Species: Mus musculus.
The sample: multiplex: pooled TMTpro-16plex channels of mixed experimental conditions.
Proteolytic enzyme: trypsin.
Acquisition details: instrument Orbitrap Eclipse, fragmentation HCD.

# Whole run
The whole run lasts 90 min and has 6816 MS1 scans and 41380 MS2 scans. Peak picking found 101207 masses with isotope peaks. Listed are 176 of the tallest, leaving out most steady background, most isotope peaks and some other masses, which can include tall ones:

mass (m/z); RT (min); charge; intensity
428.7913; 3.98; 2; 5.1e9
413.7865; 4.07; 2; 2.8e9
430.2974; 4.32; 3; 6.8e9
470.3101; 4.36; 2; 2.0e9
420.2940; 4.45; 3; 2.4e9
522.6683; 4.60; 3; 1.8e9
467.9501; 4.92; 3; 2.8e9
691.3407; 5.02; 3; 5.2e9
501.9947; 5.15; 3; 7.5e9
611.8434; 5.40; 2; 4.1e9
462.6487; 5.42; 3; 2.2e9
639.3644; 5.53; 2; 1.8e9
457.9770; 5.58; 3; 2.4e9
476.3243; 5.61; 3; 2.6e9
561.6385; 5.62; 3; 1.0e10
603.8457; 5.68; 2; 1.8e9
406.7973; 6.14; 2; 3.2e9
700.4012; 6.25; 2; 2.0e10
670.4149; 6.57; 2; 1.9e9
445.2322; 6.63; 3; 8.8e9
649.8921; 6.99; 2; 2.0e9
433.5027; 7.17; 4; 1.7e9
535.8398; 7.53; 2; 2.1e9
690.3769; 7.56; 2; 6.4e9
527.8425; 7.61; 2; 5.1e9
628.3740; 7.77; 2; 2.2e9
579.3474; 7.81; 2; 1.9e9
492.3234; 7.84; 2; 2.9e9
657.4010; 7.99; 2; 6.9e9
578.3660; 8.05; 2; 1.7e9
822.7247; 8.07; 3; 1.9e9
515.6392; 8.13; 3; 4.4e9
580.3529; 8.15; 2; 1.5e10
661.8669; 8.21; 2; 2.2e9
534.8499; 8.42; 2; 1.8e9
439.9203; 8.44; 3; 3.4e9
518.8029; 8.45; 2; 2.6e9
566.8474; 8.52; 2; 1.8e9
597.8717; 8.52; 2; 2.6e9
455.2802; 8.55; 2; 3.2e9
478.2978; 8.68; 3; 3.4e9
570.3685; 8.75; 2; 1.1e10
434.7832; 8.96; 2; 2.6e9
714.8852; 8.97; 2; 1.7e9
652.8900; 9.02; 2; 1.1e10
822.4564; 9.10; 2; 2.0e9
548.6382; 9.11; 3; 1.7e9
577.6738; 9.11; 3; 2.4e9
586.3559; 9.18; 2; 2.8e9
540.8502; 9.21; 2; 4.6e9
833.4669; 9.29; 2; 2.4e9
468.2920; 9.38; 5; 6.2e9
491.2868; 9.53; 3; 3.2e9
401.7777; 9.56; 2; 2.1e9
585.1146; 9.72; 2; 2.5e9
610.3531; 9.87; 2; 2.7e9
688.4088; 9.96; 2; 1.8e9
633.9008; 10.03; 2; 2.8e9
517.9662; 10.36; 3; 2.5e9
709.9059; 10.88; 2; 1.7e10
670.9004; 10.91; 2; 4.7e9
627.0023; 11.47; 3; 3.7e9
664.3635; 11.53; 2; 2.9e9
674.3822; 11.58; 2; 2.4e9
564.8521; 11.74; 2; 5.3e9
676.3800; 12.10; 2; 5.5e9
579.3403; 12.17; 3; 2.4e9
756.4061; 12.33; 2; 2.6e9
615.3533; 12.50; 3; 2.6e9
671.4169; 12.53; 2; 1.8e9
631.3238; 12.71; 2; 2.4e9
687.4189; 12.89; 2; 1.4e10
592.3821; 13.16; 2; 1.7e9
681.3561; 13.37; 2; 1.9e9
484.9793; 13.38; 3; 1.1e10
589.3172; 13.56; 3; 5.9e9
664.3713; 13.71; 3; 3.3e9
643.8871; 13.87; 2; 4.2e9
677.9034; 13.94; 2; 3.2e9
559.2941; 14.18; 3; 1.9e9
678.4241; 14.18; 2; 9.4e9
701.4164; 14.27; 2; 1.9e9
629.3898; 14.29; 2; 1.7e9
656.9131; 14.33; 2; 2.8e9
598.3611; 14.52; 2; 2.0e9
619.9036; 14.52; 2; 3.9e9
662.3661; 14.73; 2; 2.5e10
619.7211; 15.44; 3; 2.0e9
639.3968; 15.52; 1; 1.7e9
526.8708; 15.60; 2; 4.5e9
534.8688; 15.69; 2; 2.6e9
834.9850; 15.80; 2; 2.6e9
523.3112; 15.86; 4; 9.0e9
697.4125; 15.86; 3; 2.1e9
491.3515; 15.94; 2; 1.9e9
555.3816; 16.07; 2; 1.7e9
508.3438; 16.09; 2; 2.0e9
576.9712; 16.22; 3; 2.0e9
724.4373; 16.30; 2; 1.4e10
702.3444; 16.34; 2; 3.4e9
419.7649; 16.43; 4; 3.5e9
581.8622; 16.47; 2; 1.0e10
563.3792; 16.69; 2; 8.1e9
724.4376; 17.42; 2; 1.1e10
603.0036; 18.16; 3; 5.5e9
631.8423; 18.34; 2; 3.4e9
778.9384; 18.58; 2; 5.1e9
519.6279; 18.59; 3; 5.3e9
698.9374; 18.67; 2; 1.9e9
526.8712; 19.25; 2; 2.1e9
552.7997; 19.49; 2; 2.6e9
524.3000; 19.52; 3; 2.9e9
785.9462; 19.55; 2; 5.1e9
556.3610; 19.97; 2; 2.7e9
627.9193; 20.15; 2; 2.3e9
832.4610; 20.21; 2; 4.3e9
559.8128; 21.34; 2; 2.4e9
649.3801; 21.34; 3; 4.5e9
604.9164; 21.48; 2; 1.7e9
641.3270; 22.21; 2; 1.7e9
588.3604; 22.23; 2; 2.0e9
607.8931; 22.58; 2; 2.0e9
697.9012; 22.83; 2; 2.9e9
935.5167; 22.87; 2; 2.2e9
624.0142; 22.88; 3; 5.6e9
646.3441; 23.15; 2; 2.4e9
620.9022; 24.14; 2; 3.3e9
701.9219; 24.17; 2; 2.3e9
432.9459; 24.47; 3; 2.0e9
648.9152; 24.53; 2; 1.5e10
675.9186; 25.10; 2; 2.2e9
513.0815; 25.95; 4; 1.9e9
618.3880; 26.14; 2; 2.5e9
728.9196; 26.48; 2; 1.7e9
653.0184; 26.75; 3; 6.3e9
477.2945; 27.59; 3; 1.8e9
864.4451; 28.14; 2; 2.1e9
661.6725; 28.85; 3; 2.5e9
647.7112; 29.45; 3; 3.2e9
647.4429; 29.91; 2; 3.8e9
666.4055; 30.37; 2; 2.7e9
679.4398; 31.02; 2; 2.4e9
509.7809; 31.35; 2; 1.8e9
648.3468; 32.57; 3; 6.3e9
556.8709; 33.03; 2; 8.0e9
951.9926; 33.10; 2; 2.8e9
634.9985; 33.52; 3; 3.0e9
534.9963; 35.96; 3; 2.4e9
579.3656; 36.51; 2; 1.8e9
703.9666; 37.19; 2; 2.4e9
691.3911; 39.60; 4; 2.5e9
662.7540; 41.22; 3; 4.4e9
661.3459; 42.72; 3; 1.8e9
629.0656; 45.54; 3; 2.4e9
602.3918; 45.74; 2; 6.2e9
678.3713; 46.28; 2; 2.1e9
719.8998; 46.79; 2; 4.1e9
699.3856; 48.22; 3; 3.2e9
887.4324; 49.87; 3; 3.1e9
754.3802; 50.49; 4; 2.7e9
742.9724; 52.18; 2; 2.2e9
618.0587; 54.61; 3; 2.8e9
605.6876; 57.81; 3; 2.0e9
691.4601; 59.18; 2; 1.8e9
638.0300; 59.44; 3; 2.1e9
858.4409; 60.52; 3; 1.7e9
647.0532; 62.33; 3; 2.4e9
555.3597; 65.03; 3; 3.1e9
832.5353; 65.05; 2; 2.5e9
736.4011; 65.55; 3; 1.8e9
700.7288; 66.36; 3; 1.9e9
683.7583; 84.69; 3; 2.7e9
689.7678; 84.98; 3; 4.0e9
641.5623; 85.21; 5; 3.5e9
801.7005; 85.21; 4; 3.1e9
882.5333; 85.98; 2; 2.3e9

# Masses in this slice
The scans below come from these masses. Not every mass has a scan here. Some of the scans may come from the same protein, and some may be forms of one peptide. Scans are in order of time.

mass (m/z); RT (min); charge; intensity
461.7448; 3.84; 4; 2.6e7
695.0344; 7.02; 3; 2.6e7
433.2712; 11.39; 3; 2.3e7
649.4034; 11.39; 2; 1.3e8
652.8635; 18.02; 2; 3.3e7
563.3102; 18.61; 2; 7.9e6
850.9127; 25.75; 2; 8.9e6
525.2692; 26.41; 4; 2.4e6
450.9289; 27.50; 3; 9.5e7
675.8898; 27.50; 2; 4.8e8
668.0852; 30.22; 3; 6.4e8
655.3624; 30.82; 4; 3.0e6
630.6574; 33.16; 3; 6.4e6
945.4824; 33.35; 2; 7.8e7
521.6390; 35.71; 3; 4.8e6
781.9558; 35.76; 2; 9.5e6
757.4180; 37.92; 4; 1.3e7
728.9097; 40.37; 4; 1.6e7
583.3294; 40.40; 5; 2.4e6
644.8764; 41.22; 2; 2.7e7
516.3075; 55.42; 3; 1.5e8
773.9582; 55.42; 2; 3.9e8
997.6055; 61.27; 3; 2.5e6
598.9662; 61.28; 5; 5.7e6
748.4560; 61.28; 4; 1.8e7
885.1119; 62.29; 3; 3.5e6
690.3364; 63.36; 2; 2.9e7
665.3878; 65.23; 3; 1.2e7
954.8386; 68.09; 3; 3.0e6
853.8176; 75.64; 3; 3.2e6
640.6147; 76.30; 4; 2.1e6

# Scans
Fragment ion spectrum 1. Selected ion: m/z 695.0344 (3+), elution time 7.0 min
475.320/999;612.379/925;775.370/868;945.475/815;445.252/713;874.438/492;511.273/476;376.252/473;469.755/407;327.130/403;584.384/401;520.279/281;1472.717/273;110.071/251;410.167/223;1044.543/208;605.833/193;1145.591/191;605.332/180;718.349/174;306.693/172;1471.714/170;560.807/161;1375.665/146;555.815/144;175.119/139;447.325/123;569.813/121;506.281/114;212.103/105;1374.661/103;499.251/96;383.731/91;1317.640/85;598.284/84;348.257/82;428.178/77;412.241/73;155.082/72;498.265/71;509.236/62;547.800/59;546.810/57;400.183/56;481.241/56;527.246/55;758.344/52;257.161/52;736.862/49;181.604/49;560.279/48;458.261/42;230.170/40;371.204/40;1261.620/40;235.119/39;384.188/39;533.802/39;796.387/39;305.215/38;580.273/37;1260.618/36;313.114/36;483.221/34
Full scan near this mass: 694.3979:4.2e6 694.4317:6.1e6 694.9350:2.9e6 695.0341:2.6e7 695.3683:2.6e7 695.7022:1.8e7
Peak assignments:
y(1) +R: 175.119
y(4) +GNV: 445.252
y(5) +D: 560.279
y(7) +GT: 718.349
y(8) +G: 775.370
y(9) +V: 874.438
y(10) +A: 945.475
y(11) +V: 1044.543
y(12) +T: 1145.591
y(13) +D: 1260.618
y(14) +G: 1317.640
y(15) +G: 1374.661
y(16) +P: 1471.714
b(1) +[TMTpro]-A: 376.252
b(2) +V: 475.320
b(3) +H: 612.379
b(3)(2+): 306.693
b(5)(2+) +PG: 383.731
b(6)(2+) +G: 412.241
b(7)(2+) +D: 469.755
b(8)(2+) +T: 520.279
b(9)(2+) +V: 569.813
b(10)(2+) +A: 605.332
y(2)-NH3: 257.161
y(3)-NH3: 371.204
y(8)-NH3: 758.344
b(8)-H2O(2+): 511.273
b(9)-H2O(2+): 560.807
a(1): 348.257
a(2): 447.325
a(3): 584.384
internal PG: 155.082
internal PGG: 212.103
internal HP: 235.119
internal PGGD: 327.130
internal PGGDT: 428.178
internal PGGDTV: 527.246
imm(H): 110.071
cleaved tag: 305.215
b(10)(2+)+i: 605.833
y(13)+i: 1261.620
y(15)+i: 1375.665
y(16)+i: 1472.717
Top candidate: [TMTpro]-AVHPGGDTVAVGGTDGNVR [99%]
Source protein: WD repeat-containing protein 1 (Wdr1, O88342)

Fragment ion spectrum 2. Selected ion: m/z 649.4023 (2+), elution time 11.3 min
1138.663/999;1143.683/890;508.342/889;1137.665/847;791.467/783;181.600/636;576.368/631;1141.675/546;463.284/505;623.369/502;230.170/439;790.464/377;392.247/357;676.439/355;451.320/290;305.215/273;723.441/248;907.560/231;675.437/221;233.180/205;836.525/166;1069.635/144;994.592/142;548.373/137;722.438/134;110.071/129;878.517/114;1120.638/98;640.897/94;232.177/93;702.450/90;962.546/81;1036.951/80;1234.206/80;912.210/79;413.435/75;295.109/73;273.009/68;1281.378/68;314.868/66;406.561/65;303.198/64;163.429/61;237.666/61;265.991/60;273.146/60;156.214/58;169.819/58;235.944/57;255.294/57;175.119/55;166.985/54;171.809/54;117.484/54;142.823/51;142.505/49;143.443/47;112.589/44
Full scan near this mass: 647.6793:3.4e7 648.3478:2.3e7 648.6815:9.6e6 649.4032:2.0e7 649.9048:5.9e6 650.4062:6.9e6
Peak assignments:
y(1) +K[TMTpro]: 451.320
y(2) +G: 508.342
y(3) +D: 623.369
y(4) +V: 722.438
b(1) +[TMTpro]-S: 392.247
b(2) +A: 463.284
b(3) +L: 576.368
b(4) +V: 675.437
b(5) +D: 790.464
a(3): 548.373
cleaved tag: 305.215
Top candidate: [TMTpro]-SALVDGK[TMTpro] [99%]
Source protein: Non-selective voltage-gated ion channel VDAC2 (Vdac2, Q60930) (or a close relative)

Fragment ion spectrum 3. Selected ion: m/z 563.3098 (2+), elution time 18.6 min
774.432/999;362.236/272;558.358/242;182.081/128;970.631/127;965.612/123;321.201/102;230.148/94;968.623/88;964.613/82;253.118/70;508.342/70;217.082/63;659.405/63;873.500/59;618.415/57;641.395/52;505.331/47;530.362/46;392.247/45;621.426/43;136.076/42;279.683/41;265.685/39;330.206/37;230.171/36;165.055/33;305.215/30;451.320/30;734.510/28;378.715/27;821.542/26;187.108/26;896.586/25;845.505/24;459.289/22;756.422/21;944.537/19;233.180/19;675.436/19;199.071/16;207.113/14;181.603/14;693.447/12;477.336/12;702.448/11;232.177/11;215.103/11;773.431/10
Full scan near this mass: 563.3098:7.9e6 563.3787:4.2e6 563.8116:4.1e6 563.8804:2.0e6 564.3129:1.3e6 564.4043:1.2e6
Peak assignments:
y(1) +Y: 182.081
y(2) +A: 253.118
b(1) +[TMTpro]-G: 362.236
b(2) +P: 459.289
b(3) +V: 558.358
b(4) +T: 659.405
b(5) +D: 774.432
b(6) +V: 873.500
b(7) +A: 944.537
b(4)-H2O: 641.395
b(5)-H2O: 756.422
a(3): 530.362
a(6): 845.505
internal DV-CO: 187.108
internal TD-H2O: 199.071
internal DV: 215.103
internal TD: 217.082
imm(Y): 136.076
cleaved tag: 305.215
Top candidate: [TMTpro]-GPVTDVAY [99%]
Source protein: WD repeat-containing protein 1 (Wdr1, O88342)

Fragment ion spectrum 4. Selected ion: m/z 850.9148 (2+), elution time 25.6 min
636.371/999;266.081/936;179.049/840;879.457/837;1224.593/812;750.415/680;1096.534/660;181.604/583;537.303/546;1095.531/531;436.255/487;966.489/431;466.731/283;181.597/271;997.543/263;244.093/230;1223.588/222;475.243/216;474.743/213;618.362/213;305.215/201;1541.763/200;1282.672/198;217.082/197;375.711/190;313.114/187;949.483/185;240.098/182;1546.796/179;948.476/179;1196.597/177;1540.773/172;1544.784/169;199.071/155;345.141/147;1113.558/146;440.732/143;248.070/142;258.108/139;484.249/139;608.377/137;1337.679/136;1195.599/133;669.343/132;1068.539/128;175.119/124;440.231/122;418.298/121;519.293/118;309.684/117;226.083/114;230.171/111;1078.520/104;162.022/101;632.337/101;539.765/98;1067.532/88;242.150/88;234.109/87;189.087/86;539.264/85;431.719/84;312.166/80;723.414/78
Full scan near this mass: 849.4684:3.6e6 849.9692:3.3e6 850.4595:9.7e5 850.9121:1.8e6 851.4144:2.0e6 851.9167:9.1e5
Peak assignments:
y(1) +C[Carbamidomethyl]: 179.049
y(2) +S: 266.081
b(1) +[TMTpro]-M: 436.255
b(2) +T: 537.303
b(3) +V: 636.371
b(4) +N: 750.415
b(5) +E: 879.457
b(6) +S: 966.489
b(7) +E: 1095.531
b(8) +Q: 1223.588
y(2)-H2O: 248.070
b(2)-H2O: 519.293
b(3)-H2O: 618.362
b(6)-H2O: 948.476
a(3): 608.377
a(7): 1067.532
a(8): 1195.599
internal ES-CO: 189.087
internal ES-H2O: 199.071
internal ES: 217.082
internal NE-H2O: 226.083
internal EQ-H2O: 240.098
internal QL: 242.150
internal NE: 244.093
internal EQ: 258.108
internal SEQ: 345.141
cleaved tag: 305.215
b(6)-H2O+i: 949.483
b(7)+i: 1096.534
a(8)+i: 1196.597
Top candidate: [TMTpro]-MTVNESEQLVSC[Carbamidomethyl] [99%]
Source protein: WD repeat-containing protein 1 (Wdr1, O88342)

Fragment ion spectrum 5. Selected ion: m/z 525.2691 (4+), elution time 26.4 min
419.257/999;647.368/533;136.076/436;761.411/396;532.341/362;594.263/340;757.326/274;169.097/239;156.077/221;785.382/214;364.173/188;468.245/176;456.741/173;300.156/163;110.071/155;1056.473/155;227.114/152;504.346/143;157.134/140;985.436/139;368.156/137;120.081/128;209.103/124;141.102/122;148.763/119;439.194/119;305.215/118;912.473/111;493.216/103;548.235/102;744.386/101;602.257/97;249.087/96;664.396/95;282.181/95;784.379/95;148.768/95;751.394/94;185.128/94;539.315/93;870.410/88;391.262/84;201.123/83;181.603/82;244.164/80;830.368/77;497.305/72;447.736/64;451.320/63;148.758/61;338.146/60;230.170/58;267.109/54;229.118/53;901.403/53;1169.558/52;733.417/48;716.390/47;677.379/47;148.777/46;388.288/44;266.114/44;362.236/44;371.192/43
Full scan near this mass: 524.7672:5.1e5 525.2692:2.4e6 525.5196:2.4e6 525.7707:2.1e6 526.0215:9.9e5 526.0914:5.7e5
Peak assignments:
y(1) +H: 156.077
y(2) +A: 227.114
y(3) +H: 364.173
y(4) +E: 493.216
y(5) +T: 594.263
y(6) +Y: 757.326
y(7) +I: 870.410
y(8) +D: 985.436
y(9) +A: 1056.473
y(10) +I: 1169.558
b(1) +[TMTpro]-N: 419.257
b(2) +I: 532.341
b(3) +D: 647.368
b(4) +N: 761.411
y(2)-H2O: 209.103
b(4)-NH3: 744.386
b(6)-NH3: 912.473
a(1): 391.262
a(2): 504.346
a(4): 733.417
internal PA-CO: 141.102
internal AI-CO: 157.134
internal PA: 169.097
internal AI: 185.128
internal ID-CO: 201.123
internal ID: 229.118
internal EH: 267.109
internal PAI: 282.181
internal IAD: 300.156
internal EHA: 338.146
internal TEH: 368.156
internal AIAD: 371.192
internal TEHA: 439.194
internal PAIAD: 468.245
imm(H): 110.071
imm(Y): 136.076
cleaved tag: 305.215
Top candidate: [TMTpro]-NIDNPAIADIYTEHAH [99%]
Source protein: WD repeat-containing protein 1 (Wdr1, O88342)

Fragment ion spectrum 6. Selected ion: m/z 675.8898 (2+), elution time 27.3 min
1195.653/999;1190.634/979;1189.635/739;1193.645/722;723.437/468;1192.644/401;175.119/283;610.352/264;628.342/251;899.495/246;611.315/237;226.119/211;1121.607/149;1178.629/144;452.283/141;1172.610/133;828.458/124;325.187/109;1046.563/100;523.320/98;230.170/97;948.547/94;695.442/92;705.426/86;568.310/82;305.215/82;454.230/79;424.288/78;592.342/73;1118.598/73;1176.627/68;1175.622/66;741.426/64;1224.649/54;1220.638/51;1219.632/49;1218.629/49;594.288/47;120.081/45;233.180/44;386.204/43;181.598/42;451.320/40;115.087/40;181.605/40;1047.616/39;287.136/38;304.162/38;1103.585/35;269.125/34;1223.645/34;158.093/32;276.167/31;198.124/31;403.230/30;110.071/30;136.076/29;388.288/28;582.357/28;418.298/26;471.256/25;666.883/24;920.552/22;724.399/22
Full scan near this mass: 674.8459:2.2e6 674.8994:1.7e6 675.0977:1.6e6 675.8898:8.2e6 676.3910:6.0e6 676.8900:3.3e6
Peak assignments:
y(1) +R: 175.119
y(2) +E: 304.162
y(3) +V: 403.230
y(5) +PQ: 628.342
y(6) +L: 741.426
y(7) +S: 828.458
y(8) +A: 899.495
b(1) +[TMTpro]-F: 452.283
b(2) +A: 523.320
b(3) +S: 610.352
b(4) +L: 723.437
b(6) +PQ: 948.547
b(7) +V: 1047.616
y(1)-NH3: 158.093
y(2)-NH3: 287.136
y(3)-NH3: 386.204
y(5)-NH3: 611.315
y(6)-NH3: 724.399
b(3)-H2O: 592.342
b(4)-H2O: 705.426
a(1): 424.288
a(3): 582.357
a(4): 695.442
a(6): 920.552
parent-H2O(2+): 666.883
internal PQV: 325.187
internal PQVE: 454.230
imm(F): 120.081
cleaved tag: 305.215
Top candidate: [TMTpro]-FASLPQVER [99%]
Source protein: WD repeat-containing protein 1 (Wdr1, O88342)

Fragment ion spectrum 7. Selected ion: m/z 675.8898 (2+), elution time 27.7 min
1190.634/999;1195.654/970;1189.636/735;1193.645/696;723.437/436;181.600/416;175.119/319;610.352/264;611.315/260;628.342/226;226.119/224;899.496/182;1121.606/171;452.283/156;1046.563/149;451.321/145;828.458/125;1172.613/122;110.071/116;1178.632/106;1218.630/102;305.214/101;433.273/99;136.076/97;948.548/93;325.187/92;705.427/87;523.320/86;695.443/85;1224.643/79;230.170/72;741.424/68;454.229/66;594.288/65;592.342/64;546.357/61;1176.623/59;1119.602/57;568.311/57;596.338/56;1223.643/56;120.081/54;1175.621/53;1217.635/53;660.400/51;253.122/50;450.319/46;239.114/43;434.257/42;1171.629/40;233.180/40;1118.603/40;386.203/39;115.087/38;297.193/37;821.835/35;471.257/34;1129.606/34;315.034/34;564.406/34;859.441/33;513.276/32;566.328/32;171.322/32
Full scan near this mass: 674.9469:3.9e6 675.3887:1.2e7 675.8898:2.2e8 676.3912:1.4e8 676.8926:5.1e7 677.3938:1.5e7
Same precursor as scan 6 and at about the same time. Shared peaks include scan 6's b(3), b(4), b(6), y(1), y(5), y(6), y(7) and y(8).
Peak assignments:
y(1) +R: 175.119
y(5): 628.342
y(6) +L: 741.424
y(7) +S: 828.458
y(8) +A: 899.496
b(1) +[TMTpro]-F: 452.283
b(2) +A: 523.320
b(3) +S: 610.352
b(4) +L: 723.437
b(6) +PQ: 948.548
y(3)-NH3: 386.203
y(4)-H2O: 513.276
y(5)-NH3: 611.315
b(3)-H2O: 592.342
b(4)-H2O: 705.427
a(4): 695.443
internal PQV: 325.187
internal PQVE: 454.229
imm(F): 120.081
cleaved tag: 305.214
Top candidate: [TMTpro]-FASLPQVER [99%]
Source protein: WD repeat-containing protein 1 (Wdr1, O88342)

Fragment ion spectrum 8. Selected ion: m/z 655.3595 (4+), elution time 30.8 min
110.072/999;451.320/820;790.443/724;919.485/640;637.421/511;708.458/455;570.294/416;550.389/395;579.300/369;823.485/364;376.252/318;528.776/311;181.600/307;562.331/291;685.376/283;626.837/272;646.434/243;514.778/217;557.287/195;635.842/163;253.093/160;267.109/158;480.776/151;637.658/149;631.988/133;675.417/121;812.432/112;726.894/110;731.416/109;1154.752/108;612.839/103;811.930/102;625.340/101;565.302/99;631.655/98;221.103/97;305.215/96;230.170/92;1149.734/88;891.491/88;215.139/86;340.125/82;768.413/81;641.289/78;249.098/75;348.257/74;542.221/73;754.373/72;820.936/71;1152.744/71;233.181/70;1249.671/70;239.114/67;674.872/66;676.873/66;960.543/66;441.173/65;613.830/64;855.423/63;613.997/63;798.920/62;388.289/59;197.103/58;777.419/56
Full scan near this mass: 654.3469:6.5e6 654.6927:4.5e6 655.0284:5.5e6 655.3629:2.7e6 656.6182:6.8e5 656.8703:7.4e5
Peak assignments:
y(1) +K[TMTpro]: 451.320
y(2) +V: 550.389
y(3) +S: 637.421
y(4) +A: 708.458
y(5) +D: 823.485
y(6) +H: 960.543
y(6)(2+): 480.776
y(9) +TTS: 1249.671
y(9)(2+): 625.340
y(10)(2+) +V: 674.872
y(11)(2+) +L: 731.416
b(1) +[TMTpro]-A: 376.252
b(2) +W: 562.331
b(3) +L: 675.417
b(4) +D: 790.443
b(5) +E: 919.485
b(6)(2+) +H: 528.776
b(7)(2+) +T: 579.300
b(8)(2+) +L: 635.842
b(9)(2+) +V: 685.376
b(14)(3+): 637.658
b(7)-H2O(2+): 570.294
b(8)-H2O(2+): 626.837
b(10)-H2O(2+): 726.894
b(11)-H2O(2+): 777.419
b(12)-H2O(2+): 820.936
a(1): 348.257
a(5): 891.491
internal TL: 215.139
internal HT-H2O: 221.103
internal HT: 239.114
internal EH-H2O: 249.098
internal HD: 253.093
internal EH: 267.109
internal SHD: 340.125
internal TSHD: 441.173
imm(H): 110.072
cleaved tag: 305.215
Top candidate: [TMTpro]-AWLDEHTLVTTSHDASVK[TMTpro] [99%]
Source protein: WD repeat-containing protein 1 (Wdr1, O88342)

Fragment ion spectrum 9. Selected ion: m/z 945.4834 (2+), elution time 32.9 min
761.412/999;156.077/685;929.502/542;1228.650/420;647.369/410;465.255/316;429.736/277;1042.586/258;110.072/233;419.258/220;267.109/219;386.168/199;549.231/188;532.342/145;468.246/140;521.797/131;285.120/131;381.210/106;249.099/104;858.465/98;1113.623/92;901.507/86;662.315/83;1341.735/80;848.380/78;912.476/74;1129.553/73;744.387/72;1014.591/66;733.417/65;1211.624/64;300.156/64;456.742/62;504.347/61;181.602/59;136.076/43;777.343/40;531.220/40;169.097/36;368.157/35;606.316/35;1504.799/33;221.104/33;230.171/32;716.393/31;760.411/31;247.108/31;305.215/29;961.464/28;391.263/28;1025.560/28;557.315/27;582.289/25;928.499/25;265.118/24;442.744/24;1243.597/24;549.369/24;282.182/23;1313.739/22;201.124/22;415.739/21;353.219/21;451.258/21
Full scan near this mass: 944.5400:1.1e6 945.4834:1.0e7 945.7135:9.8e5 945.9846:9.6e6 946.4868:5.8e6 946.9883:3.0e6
Against scan 5, the neutral mass is about 208.10 Da lighter. Recurring here: scan 5's b(1), b(2), b(3), b(4) and y(1). Shifted by that mass: that scan's y(4) to 285.120 (y(2) here), y(5) to 386.168 (y(3) here), y(6) to 549.231 (y(4) here), y(7) to 662.315 (y(5) here), y(8) to 777.343 (y(6) here).
Peak assignments:
y(1) +H: 156.077
y(2) +E: 285.120
y(3) +T: 386.168
y(4) +Y: 549.231
y(5) +I: 662.315
y(6) +D: 777.343
y(7) +A: 848.380
y(8) +I: 961.464
y(10) +PA: 1129.553
y(11) +N: 1243.597
b(1) +[TMTpro]-N: 419.258
b(2) +I: 532.342
b(3) +D: 647.369
b(4) +N: 761.412
b(5) +P: 858.465
b(6) +A: 929.502
b(7) +I: 1042.586
b(8) +A: 1113.623
b(9) +D: 1228.650
b(10) +I: 1341.735
b(11) +Y: 1504.799
y(2)-H2O: 267.109
y(3)-H2O: 368.157
y(4)-H2O: 531.220
b(4)-NH3: 744.387
b(6)-NH3: 912.476
b(7)-NH3: 1025.560
b(9)-NH3: 1211.624
a(1): 391.263
a(2): 504.347
a(4): 733.417
a(6): 901.507
a(7): 1014.591
a(10): 1313.739
internal PA: 169.097
internal YT-H2O: 247.108
internal YT: 265.118
internal PAI: 282.182
internal IAD: 300.156
internal PAIA: 353.219
internal PAIAD: 468.246
imm(H): 110.072
imm(Y): 136.076
cleaved tag: 305.215
Top candidate: [TMTpro]-NIDNPAIADIYTEH [99%]
Source protein: WD repeat-containing protein 1 (Wdr1, O88342)

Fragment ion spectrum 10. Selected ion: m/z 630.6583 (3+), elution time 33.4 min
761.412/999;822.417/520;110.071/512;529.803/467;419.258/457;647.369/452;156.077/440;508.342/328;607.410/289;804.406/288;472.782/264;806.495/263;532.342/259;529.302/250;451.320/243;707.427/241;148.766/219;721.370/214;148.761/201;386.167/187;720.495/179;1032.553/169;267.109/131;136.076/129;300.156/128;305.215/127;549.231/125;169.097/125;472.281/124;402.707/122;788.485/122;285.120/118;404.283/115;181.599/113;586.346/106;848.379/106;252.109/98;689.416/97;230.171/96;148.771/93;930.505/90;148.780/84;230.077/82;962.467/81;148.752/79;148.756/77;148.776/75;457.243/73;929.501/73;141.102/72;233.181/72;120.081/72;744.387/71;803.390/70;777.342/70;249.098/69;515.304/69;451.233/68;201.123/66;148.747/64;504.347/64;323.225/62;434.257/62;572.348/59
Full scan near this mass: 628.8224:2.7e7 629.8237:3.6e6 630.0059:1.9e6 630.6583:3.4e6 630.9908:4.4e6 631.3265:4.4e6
Same neutral mass as scan 9, in a different charge state and at about the same time. Shared peaks include that scan's b(4), b(6), y(1), y(2), y(3), y(4), y(6) and y(7).
Peak assignments:
y(1) +H: 156.077
y(2) +E: 285.120
y(3) +T: 386.167
y(4) +Y: 549.231
y(6) +DI: 777.342
y(7) +A: 848.379
b(1) +[TMTpro]-N: 419.258
b(2) +I: 532.342
b(3) +D: 647.369
b(4) +N: 761.412
b(6) +PA: 929.501
y(2)-H2O: 267.109
b(4)-NH3: 744.387
a(2): 504.347
internal IAD: 300.156
imm(H): 110.071
imm(Y): 136.076
cleaved tag: 305.215
Top candidate: [TMTpro]-NIDNPAIADIYTEH [99%]
Source protein: WD repeat-containing protein 1 (Wdr1, O88342)

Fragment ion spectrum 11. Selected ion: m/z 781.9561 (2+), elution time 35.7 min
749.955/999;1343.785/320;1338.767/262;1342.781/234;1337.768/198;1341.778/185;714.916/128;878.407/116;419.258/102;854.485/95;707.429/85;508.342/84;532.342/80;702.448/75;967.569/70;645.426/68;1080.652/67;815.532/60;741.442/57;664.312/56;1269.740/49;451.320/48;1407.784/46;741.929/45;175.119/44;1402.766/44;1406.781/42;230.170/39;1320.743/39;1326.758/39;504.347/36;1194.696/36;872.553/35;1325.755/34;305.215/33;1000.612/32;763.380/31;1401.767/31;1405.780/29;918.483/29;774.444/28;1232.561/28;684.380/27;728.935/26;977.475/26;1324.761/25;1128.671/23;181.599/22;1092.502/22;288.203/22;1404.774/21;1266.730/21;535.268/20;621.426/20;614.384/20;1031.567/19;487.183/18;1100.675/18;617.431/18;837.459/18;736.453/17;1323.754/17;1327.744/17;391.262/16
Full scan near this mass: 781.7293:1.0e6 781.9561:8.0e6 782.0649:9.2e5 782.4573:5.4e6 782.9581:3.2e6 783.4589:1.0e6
Peak assignments:
y(1) +R: 175.119
y(2) +L: 288.203
y(8): 918.483
y(9) +L: 1031.567
b(1) +[TMTpro]-N: 419.258
b(2) +L: 532.342
b(3) +L: 645.426
b(4) +G: 702.448
b(5) +L: 815.532
b(6) +G: 872.553
b(7) +Q: 1000.612
b(8) +Q: 1128.671
y(6)-CH4SO: 684.380
y(8)-CH4SO: 854.485
y(9)-CH4SO: 967.569
y(10)-CH4SO: 1080.652
a(1): 391.262
a(2): 504.347
a(3): 617.431
a(8): 1100.675
parent-CH4SO(2+): 749.955
cleaved tag: 305.215
Top candidate: [TMTpro]-NLLGLGQQM[Oxidation]LR [90%]
Source protein: High affinity cationic amino acid transporter 1 (Slc7a1, Q09143)

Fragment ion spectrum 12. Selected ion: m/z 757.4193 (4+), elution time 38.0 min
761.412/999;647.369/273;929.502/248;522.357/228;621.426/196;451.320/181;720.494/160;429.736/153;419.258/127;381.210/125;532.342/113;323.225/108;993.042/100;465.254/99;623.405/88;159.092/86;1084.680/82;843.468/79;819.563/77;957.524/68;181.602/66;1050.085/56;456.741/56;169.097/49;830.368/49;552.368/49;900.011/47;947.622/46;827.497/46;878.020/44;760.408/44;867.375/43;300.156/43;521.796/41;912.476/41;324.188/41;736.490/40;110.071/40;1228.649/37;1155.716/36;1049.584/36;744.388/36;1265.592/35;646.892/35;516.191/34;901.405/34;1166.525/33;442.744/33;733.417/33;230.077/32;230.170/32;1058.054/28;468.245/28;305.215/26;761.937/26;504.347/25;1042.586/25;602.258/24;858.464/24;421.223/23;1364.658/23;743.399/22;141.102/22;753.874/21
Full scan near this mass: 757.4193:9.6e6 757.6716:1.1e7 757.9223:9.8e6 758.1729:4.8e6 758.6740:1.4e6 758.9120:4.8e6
Relative to scan 5, the neutral mass is about 928.60 Da heavier. Shared peaks include scan 5's b(1), b(2), b(3) and b(4). Shifted by that mass: that scan's y(1) to 1084.680 (y(7) here), y(2) to 1155.716 (y(8) here).
Peak assignments:
y(1) +K[TMTpro]: 451.320
y(2) +A: 522.357
y(3) +V: 621.426
y(4) +V: 720.494
y(5) +V: 819.563
y(6) +Q: 947.622
y(7) +H: 1084.680
y(8) +A: 1155.716
y(9)(2+) +H: 646.892
y(11)(2+) +TE: 761.937
y(12)(2+) +Y: 843.468
y(13)(2+) +I: 900.011
y(14)(2+) +D: 957.524
y(15)(2+) +A: 993.042
y(16)(2+) +I: 1049.584
b(1) +[TMTpro]-N: 419.258
b(2) +I: 532.342
b(3) +D: 647.369
b(4) +N: 761.412
b(5) +P: 858.464
b(6) +A: 929.502
b(7) +I: 1042.586
b(9) +AD: 1228.649
b(4)-H2O: 743.399
b(4)-NH3: 744.388
b(6)-NH3: 912.476
a(2): 504.347
a(4): 733.417
internal PA-CO: 141.102
internal PA: 169.097
internal DN: 230.077
internal IAD: 300.156
internal PAIAD: 468.245
imm(H): 110.071
cleaved tag: 305.215
y(16)(2+)+i: 1050.085
Top candidate: [TMTpro]-NIDNPAIADIYTEHAHQVVVAK[TMTpro] [99%]
Source protein: WD repeat-containing protein 1 (Wdr1, O88342)

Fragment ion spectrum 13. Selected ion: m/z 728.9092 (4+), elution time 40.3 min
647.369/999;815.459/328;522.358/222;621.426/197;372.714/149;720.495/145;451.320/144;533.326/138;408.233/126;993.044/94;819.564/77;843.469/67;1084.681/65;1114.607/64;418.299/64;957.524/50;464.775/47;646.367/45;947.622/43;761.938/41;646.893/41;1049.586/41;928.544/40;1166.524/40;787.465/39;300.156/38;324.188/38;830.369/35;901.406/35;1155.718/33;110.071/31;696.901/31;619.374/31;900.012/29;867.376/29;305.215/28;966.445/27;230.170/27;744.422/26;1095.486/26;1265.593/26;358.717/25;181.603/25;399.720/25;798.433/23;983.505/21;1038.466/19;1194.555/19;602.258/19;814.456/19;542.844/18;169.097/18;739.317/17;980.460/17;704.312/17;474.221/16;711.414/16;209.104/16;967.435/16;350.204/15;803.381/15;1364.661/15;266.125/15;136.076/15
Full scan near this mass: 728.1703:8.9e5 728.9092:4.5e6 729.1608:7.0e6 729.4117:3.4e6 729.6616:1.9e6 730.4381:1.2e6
Relative to scan 12, the neutral mass is about 114.04 Da lighter. The peaks in common include scan 12's y(8), y(9)(2+), y(11)(2+), y(12)(2+), y(13)(2+), y(14)(2+), y(15)(2+) and y(16)(2+). Moved by the same mass: scan 12's b(2) to 418.299 (b(1) here), b(3) to 533.326 (b(2) here), b(4) to 647.369 (b(3) here), b(5) to 744.422 (b(4) here), b(6) to 815.459 (b(5) here).
Peak assignments:
y(1) +K[TMTpro]: 451.320
y(2) +A: 522.358
y(3) +V: 621.426
y(4) +V: 720.495
y(5) +V: 819.564
y(6) +Q: 947.622
y(7) +H: 1084.681
y(7)(2+): 542.844
y(8) +A: 1155.718
y(9)(2+) +H: 646.893
y(10)(2+) +E: 711.414
y(11)(2+) +T: 761.938
y(12)(2+) +Y: 843.469
y(13)(2+) +I: 900.012
y(14)(2+) +D: 957.524
y(15)(2+) +A: 993.044
y(16)(2+) +I: 1049.586
b(1) +[TMTpro]-I: 418.299
b(2) +D: 533.326
b(3) +N: 647.369
b(4) +P: 744.422
b(5) +A: 815.459
b(6) +I: 928.544
b(8) +AD: 1114.607
b(15)(2+): 983.505
b(5)-NH3: 798.433
a(3): 619.374
a(5): 787.465
internal PA: 169.097
internal HA: 209.104
internal HQ: 266.125
internal IAD: 300.156
internal HAHQ: 474.221
imm(H): 110.071
imm(Y): 136.076
cleaved tag: 305.215
Top candidate: [TMTpro]-IDNPAIADIYTEHAHQVVVAK[TMTpro] [99%]
Source protein: WD repeat-containing protein 1 (Wdr1, O88342)

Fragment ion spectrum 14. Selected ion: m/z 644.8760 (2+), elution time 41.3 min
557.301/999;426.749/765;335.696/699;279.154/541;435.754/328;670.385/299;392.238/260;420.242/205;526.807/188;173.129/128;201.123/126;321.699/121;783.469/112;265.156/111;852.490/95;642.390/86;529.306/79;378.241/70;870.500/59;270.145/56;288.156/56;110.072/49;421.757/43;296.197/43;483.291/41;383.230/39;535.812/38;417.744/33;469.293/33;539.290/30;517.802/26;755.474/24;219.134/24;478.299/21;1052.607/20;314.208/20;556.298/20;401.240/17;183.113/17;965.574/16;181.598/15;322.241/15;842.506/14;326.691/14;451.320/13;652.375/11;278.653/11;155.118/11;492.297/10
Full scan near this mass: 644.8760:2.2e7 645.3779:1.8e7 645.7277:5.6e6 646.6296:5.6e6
Peak assignments:
y(2) +LS: 219.134
b(1) +[TMTpro]-D: 420.242
b(2) +H: 557.301
b(3) +L: 670.385
b(4) +L: 783.469
b(4)(2+): 392.238
b(5) +S: 870.500
b(5)(2+): 435.754
b(6)(2+) +I: 492.297
b(7)(2+) +S: 535.812
y(2)-H2O: 201.123
y(3)-H2O: 288.156
y(4)-H2O: 401.240
b(2)-H2O: 539.290
b(3)-H2O: 652.375
b(4)-H2O(2+): 383.230
b(5)-H2O: 852.490
b(5)-H2O(2+): 426.749
b(6)-H2O: 965.574
b(6)-H2O(2+): 483.291
b(7)-H2O: 1052.607
b(7)-H2O(2+): 526.807
a(2): 529.306
a(3): 642.390
a(4): 755.474
a(5): 842.506
internal LLS-H2O: 296.197
internal LLS: 314.208
imm(H): 110.072
Top candidate: [TMTpro]-DHLLSISLS [99%]
Source protein: WD repeat-containing protein 1 (Wdr1, O88342)

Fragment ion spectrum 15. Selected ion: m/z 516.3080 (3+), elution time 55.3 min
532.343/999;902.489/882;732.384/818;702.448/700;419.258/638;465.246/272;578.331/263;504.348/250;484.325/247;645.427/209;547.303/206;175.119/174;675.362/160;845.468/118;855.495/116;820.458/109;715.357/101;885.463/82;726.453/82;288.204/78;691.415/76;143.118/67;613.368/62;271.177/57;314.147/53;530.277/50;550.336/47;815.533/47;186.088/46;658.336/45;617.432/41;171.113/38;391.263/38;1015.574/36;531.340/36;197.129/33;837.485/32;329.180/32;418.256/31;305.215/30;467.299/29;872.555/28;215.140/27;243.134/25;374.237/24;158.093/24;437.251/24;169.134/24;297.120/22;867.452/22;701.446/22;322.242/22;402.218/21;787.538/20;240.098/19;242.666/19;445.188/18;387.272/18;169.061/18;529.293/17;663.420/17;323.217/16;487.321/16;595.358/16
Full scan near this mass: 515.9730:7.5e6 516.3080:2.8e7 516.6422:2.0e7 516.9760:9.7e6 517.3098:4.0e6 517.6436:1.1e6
Against scan 11, this peptide measures about 16.00 Da lighter. Shared peaks include scan 11's b(1), b(2), b(3), b(4), b(5), b(6), y(1) and y(2). Moved by the same mass: that scan's y(8) to 902.489, y(9) to 1015.574.
Peak assignments:
y(1) +R: 175.119
y(2) +L: 288.204
y(4) +QM: 547.303
y(5) +Q: 675.362
y(6) +G: 732.384
y(7) +L: 845.468
y(8) +G: 902.489
y(9) +L: 1015.574
b(1) +[TMTpro]-N: 419.258
b(2) +L: 532.343
b(3) +L: 645.427
b(4) +G: 702.448
b(5) +L: 815.533
b(6) +G: 872.555
y(1)-NH3: 158.093
y(2)-NH3: 271.177
y(3)-NH3: 402.218
y(4)-H2O: 529.293
y(4)-NH3: 530.277
y(5)-NH3: 658.336
y(6)-NH3: 715.357
y(8)-NH3: 885.463
a(1): 391.263
a(2): 504.348
a(3): 617.432
a(5): 787.538
internal LG-CO: 143.118
internal LG: 171.113
internal GQ: 186.088
internal GQQ: 314.147
internal GQQM: 445.188
cleaved tag: 305.215
Top candidate: [TMTpro]-NLLGLGQQMLR [99%]
Source protein: High affinity cationic amino acid transporter 1 (Slc7a1, Q09143)

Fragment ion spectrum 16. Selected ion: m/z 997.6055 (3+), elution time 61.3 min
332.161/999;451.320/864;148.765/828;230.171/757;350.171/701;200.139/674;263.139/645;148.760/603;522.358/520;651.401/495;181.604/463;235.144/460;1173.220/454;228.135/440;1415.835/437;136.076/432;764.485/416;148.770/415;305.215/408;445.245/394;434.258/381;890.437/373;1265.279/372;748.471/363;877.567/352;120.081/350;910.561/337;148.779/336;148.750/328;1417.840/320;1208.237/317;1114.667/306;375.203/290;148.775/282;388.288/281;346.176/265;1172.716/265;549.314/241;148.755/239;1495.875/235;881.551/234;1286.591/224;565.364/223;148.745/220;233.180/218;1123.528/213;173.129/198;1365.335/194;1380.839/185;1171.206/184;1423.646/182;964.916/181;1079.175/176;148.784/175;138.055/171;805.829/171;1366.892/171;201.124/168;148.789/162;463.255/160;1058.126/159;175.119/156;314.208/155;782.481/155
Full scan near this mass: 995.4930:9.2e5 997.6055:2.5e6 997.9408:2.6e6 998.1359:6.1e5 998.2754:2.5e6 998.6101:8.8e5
Peak assignments:
y(1) +K[TMTpro]: 451.320
y(2) +A: 522.358
y(3) +E: 651.401
y(4) +L: 764.485
y(5) +L: 877.567
y(7) +GK[TMTpro]: 1366.892
y(8)(2+) +E: 748.471
y(13)(2+): 1172.716
y(14)(2+) +A: 1208.237
b(2) +VY: 263.139
b(3) +S: 350.171
b(4) +I: 463.255
b(10): 1380.839
b(11) +D: 1495.875
b(3)-H2O: 332.161
b(4)-H2O: 445.245
a(2): 235.144
internal SIL: 314.208
imm(Y): 136.076
cleaved tag: 305.215
y(13)(2+)+i: 1173.220
Top candidate: VYSILASTLK[TMTpro]DEGK[TMTpro]LLEAK[TMTpro] [99%]
Source protein: WD repeat-containing protein 1 (Wdr1, O88342)

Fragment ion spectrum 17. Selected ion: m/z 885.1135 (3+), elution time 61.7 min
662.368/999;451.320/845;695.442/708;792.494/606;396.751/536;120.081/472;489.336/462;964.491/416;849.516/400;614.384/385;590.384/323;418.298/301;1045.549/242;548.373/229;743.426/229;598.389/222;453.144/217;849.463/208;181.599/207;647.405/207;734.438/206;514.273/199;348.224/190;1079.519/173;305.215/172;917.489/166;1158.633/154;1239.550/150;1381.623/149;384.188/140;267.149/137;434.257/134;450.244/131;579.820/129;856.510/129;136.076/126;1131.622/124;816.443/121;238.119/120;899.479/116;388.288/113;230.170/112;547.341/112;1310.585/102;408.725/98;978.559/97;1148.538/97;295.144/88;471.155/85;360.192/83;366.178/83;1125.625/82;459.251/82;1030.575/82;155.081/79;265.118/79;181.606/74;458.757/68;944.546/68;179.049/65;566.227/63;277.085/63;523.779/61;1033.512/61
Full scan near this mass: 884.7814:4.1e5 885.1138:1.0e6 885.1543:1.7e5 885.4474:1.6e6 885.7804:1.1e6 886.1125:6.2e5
Peak assignments:
y(1) +K[TMTpro]: 451.320
y(2) +F: 598.389
y(3) +P: 695.442
y(3)(2+): 348.224
y(4) +P: 792.494
y(4)(2+): 396.751
y(5) +G: 849.516
y(6) +E: 978.559
y(7) +F: 1125.625
b(1) +[TMTpro]-L: 418.298
b(2) +A: 489.336
b(3) +T: 590.384
b(4) +G: 647.405
b(5) +S: 734.438
b(6) +D: 849.463
b(7) +D: 964.491
b(8) +N[Deamidated]: 1079.519
b(9) +C[Carbamidomethyl]: 1239.550
b(10) +A: 1310.585
b(11) +A: 1381.623
internal GP: 155.081
internal FF-CO: 267.149
internal FF: 295.144
imm(F): 120.081
cleaved tag: 305.215
Top candidate: [TMTpro]-LATGSDDN[Deamidated]C[Carbamidomethyl]AAFFEGPPFK[TMTpro] [99%]
Source protein: WD repeat-containing protein 1 (Wdr1, O88342)

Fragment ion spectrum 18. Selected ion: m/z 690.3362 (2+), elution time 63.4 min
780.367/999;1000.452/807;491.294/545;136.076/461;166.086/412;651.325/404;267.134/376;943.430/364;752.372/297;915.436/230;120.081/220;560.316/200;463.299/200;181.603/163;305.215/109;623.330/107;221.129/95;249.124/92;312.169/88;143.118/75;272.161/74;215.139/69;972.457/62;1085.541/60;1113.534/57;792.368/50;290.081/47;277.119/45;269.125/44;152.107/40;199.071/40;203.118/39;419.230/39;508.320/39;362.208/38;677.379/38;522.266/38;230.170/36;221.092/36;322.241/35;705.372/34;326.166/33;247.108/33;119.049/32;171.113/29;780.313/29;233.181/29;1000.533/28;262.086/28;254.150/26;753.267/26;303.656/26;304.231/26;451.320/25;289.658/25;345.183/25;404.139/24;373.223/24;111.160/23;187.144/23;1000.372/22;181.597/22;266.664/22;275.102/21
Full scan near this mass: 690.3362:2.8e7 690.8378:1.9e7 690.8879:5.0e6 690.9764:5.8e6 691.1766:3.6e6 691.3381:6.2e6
Peak assignments:
y(1) +F: 166.086
y(2) +T: 267.134
b(1) +[TMTpro]-W: 491.294
b(2) +C[Carbamidomethyl]: 651.325
b(3) +E: 780.367
b(4) +Y: 943.430
b(5) +G: 1000.452
b(6) +L: 1113.534
y(2)-H2O: 249.124
y(3)-H2O: 362.208
y(4)-H2O: 419.230
a(1): 463.299
a(2): 623.330
a(3): 752.372
a(4): 915.436
a(5): 972.457
a(6): 1085.541
internal GL-CO: 143.118
internal GL: 171.113
internal LT-CO: 187.144
internal LT: 215.139
internal YG: 221.092
internal GLT-H2O: 254.150
internal C[Carbamidomethyl]E-CO: 262.086
internal GLT: 272.161
internal C[Carbamidomethyl]E: 290.081
imm(F): 120.081
imm(Y): 136.076
cleaved tag: 305.215
Top candidate: [TMTpro]-WC[Carbamidomethyl]EYGLTF [99%]
Source protein: Non-selective voltage-gated ion channel VDAC2 (Vdac2, Q60930)

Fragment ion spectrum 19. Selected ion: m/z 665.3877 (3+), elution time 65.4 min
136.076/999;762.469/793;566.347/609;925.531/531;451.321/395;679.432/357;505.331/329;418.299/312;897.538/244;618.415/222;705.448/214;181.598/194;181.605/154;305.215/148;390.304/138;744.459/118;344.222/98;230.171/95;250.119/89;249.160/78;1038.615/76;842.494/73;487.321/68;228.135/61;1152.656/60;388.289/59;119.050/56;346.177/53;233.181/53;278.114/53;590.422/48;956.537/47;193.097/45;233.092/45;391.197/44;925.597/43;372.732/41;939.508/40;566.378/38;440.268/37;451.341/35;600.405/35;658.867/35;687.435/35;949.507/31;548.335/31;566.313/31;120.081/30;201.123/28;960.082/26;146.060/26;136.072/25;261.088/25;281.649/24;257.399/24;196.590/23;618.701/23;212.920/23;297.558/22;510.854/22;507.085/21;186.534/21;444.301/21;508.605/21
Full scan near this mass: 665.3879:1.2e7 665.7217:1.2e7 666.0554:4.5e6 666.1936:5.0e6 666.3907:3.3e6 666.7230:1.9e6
Peak assignments:
y(1) +K[TMTpro]: 451.321
y(2) +D: 566.347
y(3) +L: 679.432
y(4) +Y: 842.494
y(5) +N: 956.537
b(1) +[TMTpro]-I: 418.299
b(2) +S: 505.331
b(3) +L: 618.415
b(4) +S: 705.448
b(5) +G: 762.469
b(6) +Y: 925.531
b(7) +I: 1038.615
b(8) +N: 1152.656
y(2)-H2O: 548.335
y(5)-NH3: 939.508
b(2)-H2O: 487.321
b(3)-H2O: 600.405
b(4)-H2O: 687.435
b(5)-H2O: 744.459
a(1): 390.304
a(3): 590.422
a(6): 897.538
internal SL: 201.123
internal IN: 228.135
internal NY-CO: 250.119
internal NY: 278.114
internal YIN: 391.197
imm(Y): 136.076
cleaved tag: 305.215
Top candidate: [TMTpro]-ISLSGYINYLDK[TMTpro] [99%]
Source protein: WD repeat-containing protein 1 (Wdr1, O88342)

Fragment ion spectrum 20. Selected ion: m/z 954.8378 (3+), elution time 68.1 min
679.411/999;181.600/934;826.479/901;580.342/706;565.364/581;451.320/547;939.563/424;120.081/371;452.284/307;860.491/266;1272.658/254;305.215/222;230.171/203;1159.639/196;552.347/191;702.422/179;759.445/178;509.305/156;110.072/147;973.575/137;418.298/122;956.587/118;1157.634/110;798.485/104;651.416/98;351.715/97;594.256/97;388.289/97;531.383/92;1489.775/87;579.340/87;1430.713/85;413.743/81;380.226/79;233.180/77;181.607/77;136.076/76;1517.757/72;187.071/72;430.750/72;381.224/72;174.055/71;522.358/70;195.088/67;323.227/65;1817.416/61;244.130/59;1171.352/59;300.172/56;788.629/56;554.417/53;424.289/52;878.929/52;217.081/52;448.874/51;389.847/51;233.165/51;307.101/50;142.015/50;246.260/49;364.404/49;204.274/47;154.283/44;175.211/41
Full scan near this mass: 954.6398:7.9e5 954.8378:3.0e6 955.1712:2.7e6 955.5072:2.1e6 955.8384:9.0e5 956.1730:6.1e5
Peak assignments:
y(1) +K[TMTpro]: 451.320
y(2) +N: 565.364
y(3) +H: 702.422
y(3)(2+): 351.715
y(4) +G: 759.445
y(4)(2+): 380.226
y(5) +T: 860.491
y(5)(2+): 430.750
y(6) +I: 973.575
y(8) +GE: 1159.639
b(1) +[TMTpro]-F: 452.284
b(2) +G: 509.305
b(3) +A: 580.342
b(4) +V: 679.411
b(5) +F: 826.479
b(6) +L: 939.563
b(7) +W[Dioxidation]: 1157.634
b(8) +D: 1272.658
b(11) +TGS: 1517.757
a(1): 424.289
a(3): 552.347
a(4): 651.416
a(5): 798.485
a(11): 1489.775
internal GE: 187.071
internal GH: 195.088
internal DT: 217.081
internal SVG: 244.130
internal FLW[Dioxidation]D: 594.256
imm(H): 110.072
imm(F): 120.081
cleaved tag: 305.215
Top candidate: [TMTpro]-FGAVFLW[Dioxidation]DTGSSVGEITGHNK[TMTpro] [90%]
Source protein: WD repeat-containing protein 1 (Wdr1, O88342)

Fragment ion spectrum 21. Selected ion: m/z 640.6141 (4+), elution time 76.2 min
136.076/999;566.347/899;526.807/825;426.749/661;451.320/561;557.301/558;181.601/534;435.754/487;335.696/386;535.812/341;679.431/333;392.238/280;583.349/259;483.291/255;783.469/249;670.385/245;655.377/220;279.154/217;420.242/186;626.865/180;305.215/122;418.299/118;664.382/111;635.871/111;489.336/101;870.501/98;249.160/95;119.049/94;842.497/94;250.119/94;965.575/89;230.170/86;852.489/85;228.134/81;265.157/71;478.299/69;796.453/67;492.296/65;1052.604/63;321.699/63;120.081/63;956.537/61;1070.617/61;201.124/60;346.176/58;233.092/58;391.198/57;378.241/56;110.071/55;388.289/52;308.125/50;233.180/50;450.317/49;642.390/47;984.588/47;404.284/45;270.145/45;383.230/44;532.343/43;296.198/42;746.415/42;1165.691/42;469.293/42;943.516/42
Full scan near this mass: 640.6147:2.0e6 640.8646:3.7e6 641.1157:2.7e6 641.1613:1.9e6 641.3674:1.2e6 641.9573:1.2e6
Relative to scan 19, this peptide measures about 565.29 Da heavier. Recurring here: scan 19's y(1), y(2), y(3), y(4) and y(5). Shifted by that mass: scan 19's b(2) to 1070.617 (b(7) here).
Peak assignments:
y(1) +K[TMTpro]: 451.320
y(2) +D: 566.347
y(3) +L: 679.431
y(4) +Y: 842.497
y(5) +N: 956.537
b(1) +[TMTpro]-D: 420.242
b(2) +H: 557.301
b(2)(2+): 279.154
b(3) +L: 670.385
b(3)(2+): 335.696
b(4) +L: 783.469
b(4)(2+): 392.238
b(5) +S: 870.501
b(5)(2+): 435.754
b(6)(2+) +I: 492.296
b(7) +S: 1070.617
b(7)(2+): 535.812
b(9)(2+) +LS: 635.871
b(10)(2+) +G: 664.382
b(2)-H2O(2+): 270.145
b(4)-H2O(2+): 383.230
b(5)-H2O: 852.489
b(5)-H2O(2+): 426.749
b(6)-H2O: 965.575
b(6)-H2O(2+): 483.291
b(7)-H2O: 1052.604
b(7)-H2O(2+): 526.807
b(8)-H2O: 1165.691
b(8)-H2O(2+): 583.349
b(9)-H2O(2+): 626.865
b(10)-H2O(2+): 655.377
a(3): 642.390
internal LS: 201.124
internal IN: 228.134
internal SGY: 308.125
internal YIN: 391.198
imm(H): 110.071
imm(Y): 136.076
cleaved tag: 305.215
Top candidate: [TMTpro]-DHLLSISLSGYINYLDK[TMTpro] [99%]
Source protein: WD repeat-containing protein 1 (Wdr1, O88342)

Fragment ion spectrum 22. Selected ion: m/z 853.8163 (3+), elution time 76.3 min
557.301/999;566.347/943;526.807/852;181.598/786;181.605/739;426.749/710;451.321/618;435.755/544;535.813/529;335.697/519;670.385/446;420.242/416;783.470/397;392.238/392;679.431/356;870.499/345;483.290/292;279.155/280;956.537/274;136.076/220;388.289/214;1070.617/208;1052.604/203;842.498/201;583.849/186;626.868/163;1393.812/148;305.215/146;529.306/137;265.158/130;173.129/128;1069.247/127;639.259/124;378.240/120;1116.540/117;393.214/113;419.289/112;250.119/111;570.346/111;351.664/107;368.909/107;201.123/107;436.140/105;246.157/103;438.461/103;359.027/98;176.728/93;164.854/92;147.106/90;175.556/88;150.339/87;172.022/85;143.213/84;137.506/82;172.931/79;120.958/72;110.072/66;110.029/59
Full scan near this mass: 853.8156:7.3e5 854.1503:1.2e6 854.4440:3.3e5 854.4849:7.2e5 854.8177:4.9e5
The same neutral mass as scan 21, in a different charge state and at about the same time. Recurring here: that scan's b(5)(2+), b(7), b(7)(2+), y(1), y(2), y(3), y(4) and y(5).
Peak assignments:
y(1) +K[TMTpro]: 451.321
y(2) +D: 566.347
y(3) +L: 679.431
y(4) +Y: 842.498
y(5) +N: 956.537
b(1) +[TMTpro]-D: 420.242
b(2) +H: 557.301
b(2)(2+): 279.155
b(3) +L: 670.385
b(3)(2+): 335.697
b(4) +L: 783.470
b(4)(2+): 392.238
b(5) +S: 870.499
b(5)(2+): 435.755
b(7) +IS: 1070.617
b(7)(2+): 535.813
b(5)-H2O(2+): 426.749
b(6)-H2O(2+): 483.290
b(7)-H2O: 1052.604
b(7)-H2O(2+): 526.807
b(9)-H2O(2+): 626.868
a(2): 529.306
internal LS-CO: 173.129
internal LS: 201.123
imm(H): 110.072
imm(Y): 136.076
cleaved tag: 305.215
Top candidate: [TMTpro]-DHLLSISLSGYINYLDK[TMTpro] [99%]
Source protein: WD repeat-containing protein 1 (Wdr1, O88342)

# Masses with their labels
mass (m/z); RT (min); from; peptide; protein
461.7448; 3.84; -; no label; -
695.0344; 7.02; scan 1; [TMTpro]-AVHPGGDTVAVGGTDGNVR; Wdr1
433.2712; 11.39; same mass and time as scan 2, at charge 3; [TMTpro]-SALVDGK[TMTpro]; Vdac2 (or a close relative)
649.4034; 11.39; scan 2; [TMTpro]-SALVDGK[TMTpro]; Vdac2 (or a close relative)
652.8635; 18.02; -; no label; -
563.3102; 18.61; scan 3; [TMTpro]-GPVTDVAY; Wdr1
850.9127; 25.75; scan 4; [TMTpro]-MTVNESEQLVSC[Carbamidomethyl]; Wdr1
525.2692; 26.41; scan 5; [TMTpro]-NIDNPAIADIYTEHAH; Wdr1
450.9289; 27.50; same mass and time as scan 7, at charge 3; [TMTpro]-FASLPQVER; Wdr1
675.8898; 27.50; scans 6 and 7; [TMTpro]-FASLPQVER; Wdr1
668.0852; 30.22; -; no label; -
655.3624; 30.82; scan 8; [TMTpro]-AWLDEHTLVTTSHDASVK[TMTpro]; Wdr1
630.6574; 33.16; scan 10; [TMTpro]-NIDNPAIADIYTEH; Wdr1
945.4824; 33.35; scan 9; [TMTpro]-NIDNPAIADIYTEH; Wdr1
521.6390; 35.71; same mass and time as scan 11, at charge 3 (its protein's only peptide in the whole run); [TMTpro]-NLLGLGQQM[Oxidation]LR; Slc7a1 (rests on one peptide)
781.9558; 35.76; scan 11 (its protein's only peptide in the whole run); [TMTpro]-NLLGLGQQM[Oxidation]LR; Slc7a1 (rests on one peptide)
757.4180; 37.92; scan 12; [TMTpro]-NIDNPAIADIYTEHAHQVVVAK[TMTpro]; Wdr1
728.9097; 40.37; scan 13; [TMTpro]-IDNPAIADIYTEHAHQVVVAK[TMTpro]; Wdr1
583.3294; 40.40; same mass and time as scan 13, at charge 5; [TMTpro]-IDNPAIADIYTEHAHQVVVAK[TMTpro]; Wdr1
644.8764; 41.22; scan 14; [TMTpro]-DHLLSISLS; Wdr1
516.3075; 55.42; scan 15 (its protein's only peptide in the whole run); [TMTpro]-NLLGLGQQMLR; Slc7a1 (rests on one peptide)
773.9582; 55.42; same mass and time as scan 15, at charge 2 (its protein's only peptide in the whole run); [TMTpro]-NLLGLGQQMLR; Slc7a1 (rests on one peptide)
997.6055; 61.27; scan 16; VYSILASTLK[TMTpro]DEGK[TMTpro]LLEAK[TMTpro]; Wdr1
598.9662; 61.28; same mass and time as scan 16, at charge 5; VYSILASTLK[TMTpro]DEGK[TMTpro]LLEAK[TMTpro]; Wdr1
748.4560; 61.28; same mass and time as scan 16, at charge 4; VYSILASTLK[TMTpro]DEGK[TMTpro]LLEAK[TMTpro]; Wdr1
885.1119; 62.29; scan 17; [TMTpro]-LATGSDDN[Deamidated]C[Carbamidomethyl]AAFFEGPPFK[TMTpro]; Wdr1
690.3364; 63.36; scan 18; [TMTpro]-WC[Carbamidomethyl]EYGLTF; Vdac2
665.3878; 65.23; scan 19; [TMTpro]-ISLSGYINYLDK[TMTpro]; Wdr1
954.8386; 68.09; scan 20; [TMTpro]-FGAVFLW[Dioxidation]DTGSSVGEITGHNK[TMTpro]; Wdr1
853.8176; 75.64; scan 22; [TMTpro]-DHLLSISLSGYINYLDK[TMTpro]; Wdr1
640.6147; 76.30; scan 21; [TMTpro]-DHLLSISLSGYINYLDK[TMTpro]; Wdr1

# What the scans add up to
- Scans 1, 3, 4, 5, 6, 7, 8, 9, 10, 12, 13, 14, 16, 17, 19, 20, 21 and 22: 15 peptides of WD repeat-containing protein 1 (Wdr1, O88342). These scans cover residues 9-17, 44-65, 127-147, 162-180, 290-306, 371-382, 452-497 and 583-600 of its 606 residues.
- Scans 2 and 18: 2 peptides of Non-selective voltage-gated ion channel VDAC2 (Vdac2, Q60930). These scans cover residues 76-83 and 272-278 of its 295 residues. 1 of the peptides could also come from a close relative.